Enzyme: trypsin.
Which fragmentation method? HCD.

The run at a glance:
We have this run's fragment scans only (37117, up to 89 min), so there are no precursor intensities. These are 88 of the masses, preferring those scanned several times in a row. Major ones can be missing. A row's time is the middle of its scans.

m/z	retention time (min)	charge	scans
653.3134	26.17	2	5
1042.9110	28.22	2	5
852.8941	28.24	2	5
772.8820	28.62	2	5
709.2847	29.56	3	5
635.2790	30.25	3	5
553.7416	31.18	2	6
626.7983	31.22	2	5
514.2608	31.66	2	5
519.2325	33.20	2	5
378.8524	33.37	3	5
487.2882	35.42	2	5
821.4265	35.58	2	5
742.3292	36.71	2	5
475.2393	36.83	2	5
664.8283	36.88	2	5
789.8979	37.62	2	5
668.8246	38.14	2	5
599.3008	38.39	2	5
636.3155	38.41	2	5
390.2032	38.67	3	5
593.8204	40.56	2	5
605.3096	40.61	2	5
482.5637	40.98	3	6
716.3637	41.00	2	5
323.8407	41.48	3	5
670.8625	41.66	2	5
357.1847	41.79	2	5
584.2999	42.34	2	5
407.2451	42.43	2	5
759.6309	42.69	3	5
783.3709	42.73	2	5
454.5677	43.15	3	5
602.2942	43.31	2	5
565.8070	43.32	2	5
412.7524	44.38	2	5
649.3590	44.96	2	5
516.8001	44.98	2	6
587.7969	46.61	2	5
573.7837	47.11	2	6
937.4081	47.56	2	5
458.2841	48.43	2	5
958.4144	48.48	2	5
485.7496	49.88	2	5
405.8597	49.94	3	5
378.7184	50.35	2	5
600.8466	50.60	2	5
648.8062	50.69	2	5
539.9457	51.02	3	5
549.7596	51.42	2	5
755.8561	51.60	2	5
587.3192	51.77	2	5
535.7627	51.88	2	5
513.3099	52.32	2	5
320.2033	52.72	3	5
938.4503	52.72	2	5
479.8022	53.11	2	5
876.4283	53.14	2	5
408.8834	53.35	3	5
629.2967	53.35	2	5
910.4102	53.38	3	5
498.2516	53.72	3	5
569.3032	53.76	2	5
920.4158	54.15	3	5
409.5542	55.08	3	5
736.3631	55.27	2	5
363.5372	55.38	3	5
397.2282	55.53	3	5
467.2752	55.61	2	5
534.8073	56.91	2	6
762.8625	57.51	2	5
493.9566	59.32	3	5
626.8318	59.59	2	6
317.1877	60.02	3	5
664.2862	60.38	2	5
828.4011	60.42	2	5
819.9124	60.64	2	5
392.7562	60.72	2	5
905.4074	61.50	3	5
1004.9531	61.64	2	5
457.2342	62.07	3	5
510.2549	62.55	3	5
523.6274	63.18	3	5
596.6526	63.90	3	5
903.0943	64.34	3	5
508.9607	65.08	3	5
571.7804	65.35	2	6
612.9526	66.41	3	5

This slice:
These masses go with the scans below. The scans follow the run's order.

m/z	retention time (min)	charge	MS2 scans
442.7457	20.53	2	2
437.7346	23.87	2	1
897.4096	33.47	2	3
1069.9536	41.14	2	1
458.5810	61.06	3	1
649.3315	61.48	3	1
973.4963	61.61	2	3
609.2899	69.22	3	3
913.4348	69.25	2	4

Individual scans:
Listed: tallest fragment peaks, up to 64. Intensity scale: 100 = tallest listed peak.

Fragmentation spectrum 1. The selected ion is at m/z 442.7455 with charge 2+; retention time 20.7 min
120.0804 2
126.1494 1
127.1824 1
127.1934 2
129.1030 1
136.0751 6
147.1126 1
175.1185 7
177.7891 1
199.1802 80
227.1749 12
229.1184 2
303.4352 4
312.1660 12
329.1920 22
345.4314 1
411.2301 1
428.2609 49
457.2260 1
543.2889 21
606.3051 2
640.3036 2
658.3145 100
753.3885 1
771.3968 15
Labelled peaks:
  658.3145 y6
  199.1802 a2
  428.2609 y4
  329.1920 y3
  543.2889 y5
  771.3968 y7
  227.1749 b2
  312.1660 y3-NH3
  175.1185 y1
  229.1184 int(ID)
  640.3036 y6-H2O
  457.2260 b4
  411.2301 y4-NH3
  753.3885 y7-H2O
Proposed peptide: LIDDVPGR
Estimated probability: 0.99

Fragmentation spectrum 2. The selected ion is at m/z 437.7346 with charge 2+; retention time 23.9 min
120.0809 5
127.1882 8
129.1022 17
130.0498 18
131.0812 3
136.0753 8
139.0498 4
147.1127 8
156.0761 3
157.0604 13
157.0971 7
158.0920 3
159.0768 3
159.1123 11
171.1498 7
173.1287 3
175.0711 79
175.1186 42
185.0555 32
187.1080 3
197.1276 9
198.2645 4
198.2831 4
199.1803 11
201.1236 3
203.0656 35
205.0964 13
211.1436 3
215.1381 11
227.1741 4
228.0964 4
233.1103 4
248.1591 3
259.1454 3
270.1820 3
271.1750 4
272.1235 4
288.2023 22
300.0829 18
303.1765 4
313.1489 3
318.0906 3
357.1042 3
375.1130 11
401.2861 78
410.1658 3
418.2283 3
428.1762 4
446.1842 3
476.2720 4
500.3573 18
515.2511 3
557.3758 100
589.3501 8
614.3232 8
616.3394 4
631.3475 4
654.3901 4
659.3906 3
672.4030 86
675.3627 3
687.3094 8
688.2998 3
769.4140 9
Labelled peaks:
  557.3758 y5
  672.4030 y6
  175.0711 a2
  401.2861 y3
  175.1186 y1
  203.0656 b2
  185.0555 b2-H2O
  288.2023 y2
  300.0829 b3-H2O
  500.3573 y4
  129.1022 int(GV-CO)
  199.1803 int(LI-CO)
  375.1130 b4
  157.0971 int(GV)
  654.3901 y6-H2O
  271.1750 y2-NH3
  227.1741 int(LI)
  272.1235 int(DGV)
  357.1042 b4-H2O
  158.0920 y1-NH3
  318.0906 b3
  270.1820 int(GVL)
Proposed peptide: DSDGVLIR
Estimated probability: 0.99

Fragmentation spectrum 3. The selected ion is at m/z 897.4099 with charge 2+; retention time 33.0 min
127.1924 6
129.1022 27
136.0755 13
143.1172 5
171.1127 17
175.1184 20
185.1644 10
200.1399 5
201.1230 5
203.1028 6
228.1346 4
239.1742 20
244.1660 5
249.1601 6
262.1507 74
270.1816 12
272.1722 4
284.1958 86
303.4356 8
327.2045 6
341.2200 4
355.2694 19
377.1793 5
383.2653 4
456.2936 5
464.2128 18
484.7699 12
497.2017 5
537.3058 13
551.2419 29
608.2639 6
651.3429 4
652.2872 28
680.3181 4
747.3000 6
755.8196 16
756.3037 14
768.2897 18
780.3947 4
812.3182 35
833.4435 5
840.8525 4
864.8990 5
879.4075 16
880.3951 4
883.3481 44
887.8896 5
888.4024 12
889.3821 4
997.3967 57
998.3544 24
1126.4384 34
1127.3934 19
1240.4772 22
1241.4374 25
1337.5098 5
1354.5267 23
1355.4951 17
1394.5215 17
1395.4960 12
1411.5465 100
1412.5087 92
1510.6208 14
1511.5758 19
Labelled peaks:
  1411.5465 y13
  284.1958 b3
  262.1507 y2
  997.3967 y9
  883.3481 y8
  812.3182 y7
  1126.4384 y10
  551.2419 y5
  652.2872 y6
  1354.5267 y12
  1240.4772 y11
  175.1184 y1
  355.2694 a4
  464.2128 y4
  1394.5215 y13-NH3
  171.1127 b2
  755.8196 y14++
  1510.6208 y14
  537.3058 b6-NH3
  888.4024 prec-H2O++
  270.1816 int(GIV)
  327.2045 int(GIVG)
  747.3000 y14-NH3++
  143.1172 a2
  377.1793 y3
  1337.5098 y12-NH3
  780.3947 b8-NH3
  383.2653 b4
  651.3429 b7-NH3
  840.8525 y16++
Proposed peptide: IGIVGNNENAC[Carbamidomethyl]TSSDSR
Estimated probability: 0.99

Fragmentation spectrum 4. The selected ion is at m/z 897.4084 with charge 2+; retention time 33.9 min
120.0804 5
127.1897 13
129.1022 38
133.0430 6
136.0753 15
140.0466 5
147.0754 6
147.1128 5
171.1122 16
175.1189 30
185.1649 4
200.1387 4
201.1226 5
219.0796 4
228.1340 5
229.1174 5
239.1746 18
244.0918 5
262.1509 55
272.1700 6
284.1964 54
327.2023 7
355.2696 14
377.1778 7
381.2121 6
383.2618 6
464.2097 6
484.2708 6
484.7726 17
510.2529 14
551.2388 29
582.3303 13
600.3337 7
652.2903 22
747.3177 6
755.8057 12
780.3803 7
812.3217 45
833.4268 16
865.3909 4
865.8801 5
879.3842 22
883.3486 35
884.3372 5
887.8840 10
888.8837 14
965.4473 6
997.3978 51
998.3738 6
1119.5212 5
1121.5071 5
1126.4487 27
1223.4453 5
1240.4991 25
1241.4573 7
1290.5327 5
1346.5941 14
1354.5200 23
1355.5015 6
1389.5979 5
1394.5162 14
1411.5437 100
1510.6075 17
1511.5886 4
Same precursor as scan 3. Recurring here: scan 3's y8, y9, y10, y11, y12, y13, y14 and y14++.
Labelled peaks:
  1411.5437 y13
  262.1509 y2
  284.1964 b3
  997.3978 y9
  812.3217 y7
  883.3486 y8
  175.1189 y1
  551.2388 y5
  1126.4487 y10
  1240.4991 y11
  1354.5200 y12
  652.2903 y6
  1510.6075 y14
  171.1122 b2
  1394.5162 y13-NH3
  355.2696 a4
  888.8837 prec-NH3++
  755.8057 y14++
  327.2023 int(GIVG)
  780.3803 b8-NH3
  377.1778 y3
  133.0430 imm C(cam)
  464.2097 y4
  383.2618 b4
  1223.4453 y11-NH3
  244.0918 int(NE)
Proposed peptide: IGIVGNNENAC[Carbamidomethyl]TSSDSR
Estimated probability: 0.99

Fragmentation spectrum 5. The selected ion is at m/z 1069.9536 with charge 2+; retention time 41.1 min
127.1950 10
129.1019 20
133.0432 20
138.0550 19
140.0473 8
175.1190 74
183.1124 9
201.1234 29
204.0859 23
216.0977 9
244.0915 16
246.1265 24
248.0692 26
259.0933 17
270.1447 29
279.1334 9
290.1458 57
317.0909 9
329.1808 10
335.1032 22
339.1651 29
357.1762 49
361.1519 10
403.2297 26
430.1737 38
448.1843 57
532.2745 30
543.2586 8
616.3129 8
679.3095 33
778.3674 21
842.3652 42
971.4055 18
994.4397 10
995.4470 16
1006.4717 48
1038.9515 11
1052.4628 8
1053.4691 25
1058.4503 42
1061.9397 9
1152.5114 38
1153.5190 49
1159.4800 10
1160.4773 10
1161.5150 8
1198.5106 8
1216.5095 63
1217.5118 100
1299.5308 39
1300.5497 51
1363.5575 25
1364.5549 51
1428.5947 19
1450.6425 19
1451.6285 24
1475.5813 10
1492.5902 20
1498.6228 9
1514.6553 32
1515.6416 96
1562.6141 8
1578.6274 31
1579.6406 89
Labelled peaks:
  175.1190 y1
  1216.5095 y10
  448.1843 b4
  290.1458 y2
  1153.5190 y10-CH4SO isotope
  842.3652 y6
  1058.4503 y8
  430.1737 b4-H2O
  1152.5114 y10-CH4SO
  679.3095 y5
  1578.6274 y13
  532.2745 y4
  201.1234 b2
  270.1447 b3-H2O
  403.2297 y3
  1363.5575 y11
  335.1032 int(SSC[Carbamidomethyl])
  778.3674 y6-CH4SO
  133.0432 imm C(cam)
  971.4055 y7
  361.1519 int(SC[Carbamidomethyl]I)
  1160.4773 y9 isotope
  329.1808 int(ISQ)
  1159.4800 y9
  183.1124 b2-H2O
  317.0909 int(SSC[Carbamidomethyl]-H2O)
  1198.5106 y10-H2O
  543.2586 b5-H2O
Proposed peptide: ISSC[Carbamidomethyl]ISQM[Oxidation]GTSEYM[Oxidation]EIDR
Estimated probability: 0.99

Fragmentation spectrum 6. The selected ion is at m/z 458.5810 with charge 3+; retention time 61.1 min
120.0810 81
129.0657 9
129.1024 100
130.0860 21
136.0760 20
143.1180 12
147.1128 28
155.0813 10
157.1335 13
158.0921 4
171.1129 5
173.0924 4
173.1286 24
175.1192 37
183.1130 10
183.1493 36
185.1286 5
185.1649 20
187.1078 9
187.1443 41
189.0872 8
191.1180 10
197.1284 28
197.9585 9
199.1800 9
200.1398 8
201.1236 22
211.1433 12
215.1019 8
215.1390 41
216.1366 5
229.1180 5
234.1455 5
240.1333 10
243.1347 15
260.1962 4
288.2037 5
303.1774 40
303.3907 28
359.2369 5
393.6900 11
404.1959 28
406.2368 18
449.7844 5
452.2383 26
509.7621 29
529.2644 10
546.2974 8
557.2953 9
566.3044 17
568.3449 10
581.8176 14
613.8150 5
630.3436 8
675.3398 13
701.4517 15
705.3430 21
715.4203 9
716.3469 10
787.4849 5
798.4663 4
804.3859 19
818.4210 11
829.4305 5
Labelled peaks:
  215.1390 a2
  303.1774 y2
  175.1192 y1
  509.7621 y8++
  804.3859 y6
  566.3044 y9++
  243.1347 b2
  675.3398 y5
  393.6900 y6-H2O++
  557.2953 y9-H2O++
  546.2974 y4
  158.0921 y1-NH3
Proposed peptide: ELLTLEEKDQR
Estimated probability: 0.99

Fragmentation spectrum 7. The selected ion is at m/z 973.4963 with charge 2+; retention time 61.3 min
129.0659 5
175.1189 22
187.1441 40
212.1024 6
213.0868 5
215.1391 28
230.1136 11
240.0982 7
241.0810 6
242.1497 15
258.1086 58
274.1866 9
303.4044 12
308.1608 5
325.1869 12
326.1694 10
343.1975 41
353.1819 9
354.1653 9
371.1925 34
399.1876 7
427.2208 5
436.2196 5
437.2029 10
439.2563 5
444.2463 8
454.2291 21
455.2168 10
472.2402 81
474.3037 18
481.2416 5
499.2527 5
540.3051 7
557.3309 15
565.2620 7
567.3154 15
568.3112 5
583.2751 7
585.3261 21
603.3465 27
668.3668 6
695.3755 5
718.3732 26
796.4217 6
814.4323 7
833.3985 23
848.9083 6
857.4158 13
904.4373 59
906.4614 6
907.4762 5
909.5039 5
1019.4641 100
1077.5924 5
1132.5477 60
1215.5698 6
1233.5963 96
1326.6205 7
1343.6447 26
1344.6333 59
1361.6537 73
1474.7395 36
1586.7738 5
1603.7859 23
Labelled peaks:
  1019.4641 y9
  1233.5963 y11
  472.2402 b4
  1361.6537 y12
  1132.5477 y10
  1344.6333 y12-NH3
  904.4373 y8
  258.1086 int(QE)
  343.1975 b3
  187.1441 a2
  1474.7395 y13
  371.1925 int(LQE)
  215.1391 b2
  603.3465 y5
  1343.6447 b12
  718.3732 y6
  833.3985 y7
  1603.7859 y14
  175.1189 y1
  585.3261 b5
  454.2291 b4-H2O
  474.3037 y4
  557.3309 a5
  242.1497 int(LQ)
  567.3154 b5-H2O
  857.4158 y15-H2O++
  325.1869 b3-H2O
  230.1136 int(QT)
  326.1694 b3-NH3
  455.2168 b4-NH3
  353.1819 int(LQE-H2O)
  274.1866 y2
  444.2463 a4
  240.0982 int(QE-H2O)
  814.4323 b7
  796.4217 b7-H2O
  212.1024 int(QT-H2O)
  499.2527 int(QEIQ)
  695.3755 b6-H2O
  909.5039 b8-H2O
Proposed peptide: TLQEIQTLDADDESLVR
Estimated probability: 0.90

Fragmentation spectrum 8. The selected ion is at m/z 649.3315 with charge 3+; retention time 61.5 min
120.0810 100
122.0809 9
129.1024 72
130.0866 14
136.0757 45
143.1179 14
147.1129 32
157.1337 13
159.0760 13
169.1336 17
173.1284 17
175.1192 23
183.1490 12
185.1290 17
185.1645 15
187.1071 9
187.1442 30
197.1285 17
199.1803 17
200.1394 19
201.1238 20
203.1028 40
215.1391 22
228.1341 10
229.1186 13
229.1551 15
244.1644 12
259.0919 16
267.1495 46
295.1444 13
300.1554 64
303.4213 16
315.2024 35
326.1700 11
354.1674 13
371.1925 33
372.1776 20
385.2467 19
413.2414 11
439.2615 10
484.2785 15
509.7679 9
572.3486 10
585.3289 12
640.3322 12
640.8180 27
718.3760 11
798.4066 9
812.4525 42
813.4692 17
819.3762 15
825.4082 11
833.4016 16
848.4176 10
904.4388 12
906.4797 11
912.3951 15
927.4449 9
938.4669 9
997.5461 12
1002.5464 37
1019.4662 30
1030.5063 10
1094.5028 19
Same neutral mass as scan 7, in a different charge state and at about the same time. The peaks in common include that scan's b2, b5, y1, y6, y7, y8 and y9.
Labelled peaks:
  315.2024 a3
  1019.4662 y9
  187.1442 a2
  175.1192 y1
  215.1391 b2
  197.1285 b2-H2O
  833.4016 y7
  904.4388 y8
  585.3289 b5
  718.3760 y6
  326.1700 b3-NH3
Proposed peptide: TLQEIQTLDADDESLVR
Estimated probability: 0.90

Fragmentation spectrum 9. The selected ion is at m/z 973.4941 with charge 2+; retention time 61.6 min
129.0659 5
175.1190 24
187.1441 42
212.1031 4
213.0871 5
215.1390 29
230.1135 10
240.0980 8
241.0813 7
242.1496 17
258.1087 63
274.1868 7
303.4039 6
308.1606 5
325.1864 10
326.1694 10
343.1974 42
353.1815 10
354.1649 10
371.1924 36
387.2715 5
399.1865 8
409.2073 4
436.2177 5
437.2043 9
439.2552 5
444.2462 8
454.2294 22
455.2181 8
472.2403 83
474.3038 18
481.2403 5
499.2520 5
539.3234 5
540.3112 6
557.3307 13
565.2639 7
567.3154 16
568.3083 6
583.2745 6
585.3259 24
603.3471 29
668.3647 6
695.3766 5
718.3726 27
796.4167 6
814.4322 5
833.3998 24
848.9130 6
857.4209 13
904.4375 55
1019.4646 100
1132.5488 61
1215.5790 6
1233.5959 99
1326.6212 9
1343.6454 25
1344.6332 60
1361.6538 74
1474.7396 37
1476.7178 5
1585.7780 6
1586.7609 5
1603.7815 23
The same neutral mass as scan 8, at another charge and at about the same time. Shared peaks include scan 8's b2, b5, y1, y6, y7, y8 and y9.
Labelled peaks:
  1019.4646 y9
  1233.5959 y11
  472.2403 b4
  1361.6538 y12
  258.1087 int(QE)
  1132.5488 y10
  1344.6332 y12-NH3
  904.4375 y8
  187.1441 a2
  343.1974 b3
  1474.7396 y13
  371.1924 int(LQE)
  603.3471 y5
  215.1390 b2
  718.3726 y6
  833.3998 y7
  175.1190 y1
  585.3259 b5
  1603.7815 y14
  454.2294 b4-H2O
  474.3038 y4
  242.1496 int(LQ)
  567.3154 b5-H2O
  857.4209 y15-H2O++
  557.3307 a5
  326.1694 b3-NH3
  230.1135 int(QT)
  353.1815 int(LQE-H2O)
  325.1864 b3-H2O
  240.0980 int(QE-H2O)
  444.2462 a4
  455.2181 b4-NH3
  274.1868 y2
  796.4167 b7-H2O
  1585.7780 y14-H2O
  1215.5790 y11-H2O
  1586.7609 y14-NH3
  814.4322 b7
  387.2715 y3
  695.3766 b6-H2O
  499.2520 int(QEIQ)
  212.1031 int(QT-H2O)
Proposed peptide: TLQEIQTLDADDESLVR
Estimated probability: 0.99

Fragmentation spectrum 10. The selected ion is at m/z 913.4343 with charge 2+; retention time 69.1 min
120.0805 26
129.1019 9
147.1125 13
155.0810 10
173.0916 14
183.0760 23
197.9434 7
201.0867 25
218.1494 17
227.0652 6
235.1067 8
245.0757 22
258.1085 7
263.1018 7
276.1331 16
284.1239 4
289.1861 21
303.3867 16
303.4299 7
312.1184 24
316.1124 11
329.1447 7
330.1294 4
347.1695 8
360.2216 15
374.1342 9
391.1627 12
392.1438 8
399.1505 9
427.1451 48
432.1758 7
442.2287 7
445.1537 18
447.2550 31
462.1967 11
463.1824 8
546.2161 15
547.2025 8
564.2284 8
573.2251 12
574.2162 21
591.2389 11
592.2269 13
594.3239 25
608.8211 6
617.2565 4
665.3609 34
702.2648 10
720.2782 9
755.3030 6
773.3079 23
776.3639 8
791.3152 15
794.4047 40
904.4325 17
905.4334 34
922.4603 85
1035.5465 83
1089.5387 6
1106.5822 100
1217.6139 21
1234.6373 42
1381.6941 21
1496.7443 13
Labelled peaks:
  1106.5822 y11
  922.4603 y9
  1035.5465 y10
  427.1451 b4-H2O
  1234.6373 y12
  794.4047 y8
  905.4334 y9-NH3
  665.3609 y7
  447.2550 y5
  120.0805 imm F
  594.3239 y6
  201.0867 b2
  312.1184 b3-H2O
  183.0760 b2-H2O
  773.3079 b7-H2O
  245.0757 int(ED)
  1217.6139 y12-NH3
  289.1861 y3
  574.2162 b5-H2O
  445.1537 b4
  218.1494 y2
  904.4325 prec-H2O++
  276.1331 int(FQ)
  791.3152 b7
  360.2216 y4
  173.0916 a2
  592.2269 b5
  1496.7443 y14
  147.1125 y1
  391.1627 int(DFQ)
  462.1967 int(DFQA)
  316.1124 int(AED)
  702.2648 b6-H2O
  374.1342 int(EDF-H2O)
  720.2782 b6
  129.1019 y1-H2O
  564.2284 a5
  463.1824 int(AEDF)
  347.1695 int(FQA)
  235.1067 int(FS)
  392.1438 int(EDF)
  329.1447 int(QEA)
  263.1018 int(DF)
  258.1085 int(QE)
  442.2287 int(AIQE)
  227.0652 int(ED-H2O)
  608.8211 y12-H2O++
  330.1294 b3
Proposed peptide: EAEDFQAIQEAFSAAAK
Estimated probability: 0.99

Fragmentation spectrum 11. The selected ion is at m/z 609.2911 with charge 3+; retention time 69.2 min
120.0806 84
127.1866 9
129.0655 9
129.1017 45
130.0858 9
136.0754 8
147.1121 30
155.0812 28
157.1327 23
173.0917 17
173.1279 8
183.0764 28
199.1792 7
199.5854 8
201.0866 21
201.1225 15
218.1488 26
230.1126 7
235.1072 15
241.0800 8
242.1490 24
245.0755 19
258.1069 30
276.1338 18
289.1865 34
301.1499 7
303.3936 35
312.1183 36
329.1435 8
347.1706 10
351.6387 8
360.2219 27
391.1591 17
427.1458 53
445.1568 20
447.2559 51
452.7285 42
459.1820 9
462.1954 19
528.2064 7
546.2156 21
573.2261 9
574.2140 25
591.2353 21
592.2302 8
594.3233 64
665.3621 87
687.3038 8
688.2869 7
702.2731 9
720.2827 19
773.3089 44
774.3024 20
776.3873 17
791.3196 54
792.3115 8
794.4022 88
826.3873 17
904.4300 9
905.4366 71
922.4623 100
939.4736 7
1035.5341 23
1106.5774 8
Same neutral mass as scan 10, in a different charge state and at about the same time. Shared peaks include scan 10's y4, y5, y6, y7, y8, y9, y10 and y11.
Labelled peaks:
  922.4623 y9
  794.4022 y8
  665.3621 y7
  120.0806 imm F
  905.4366 y9-NH3
  594.3233 y6
  791.3196 b7
  427.1458 b4-H2O
  447.2559 y5
  129.1017 y1-H2O
  773.3089 b7-H2O
  452.7285 y9-H2O++
  312.1183 b3-H2O
  289.1865 y3
  147.1121 y1
  258.1069 int(QE)
  183.0764 b2-H2O
  360.2219 y4
  218.1488 y2
  574.2140 b5-H2O
  242.1490 int(IQ)
  1035.5341 y10
  201.0866 b2
  445.1568 b4
  774.3024 b7-NH3
  462.1954 int(DFQA)
  245.0755 int(ED)
  720.2827 b6
  276.1338 int(FQ)
  173.0917 a2
  391.1591 int(DFQ)
  776.3873 y8-H2O
  235.1072 int(FS)
  201.1225 y2-NH3
  347.1706 int(FQA)
  702.2731 b6-H2O
  130.0858 y1-NH3
  592.2302 b5
  329.1435 int(QEA)
  1106.5774 y11
  230.1126 int(SAA)
  301.1499 int(SAAA)
Proposed peptide: EAEDFQAIQEAFSAAAK
Estimated probability: 0.99

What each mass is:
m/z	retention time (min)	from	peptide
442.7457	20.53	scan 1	LIDDVPGR
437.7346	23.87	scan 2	DSDGVLIR
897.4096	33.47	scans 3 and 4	IGIVGNNENAC[Carbamidomethyl]TSSDSR
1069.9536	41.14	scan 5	ISSC[Carbamidomethyl]ISQM[Oxidation]GTSEYM[Oxidation]EIDR
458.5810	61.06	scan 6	ELLTLEEKDQR
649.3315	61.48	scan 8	TLQEIQTLDADDESLVR
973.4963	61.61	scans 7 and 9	TLQEIQTLDADDESLVR
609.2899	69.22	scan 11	EAEDFQAIQEAFSAAAK
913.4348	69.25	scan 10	EAEDFQAIQEAFSAAAK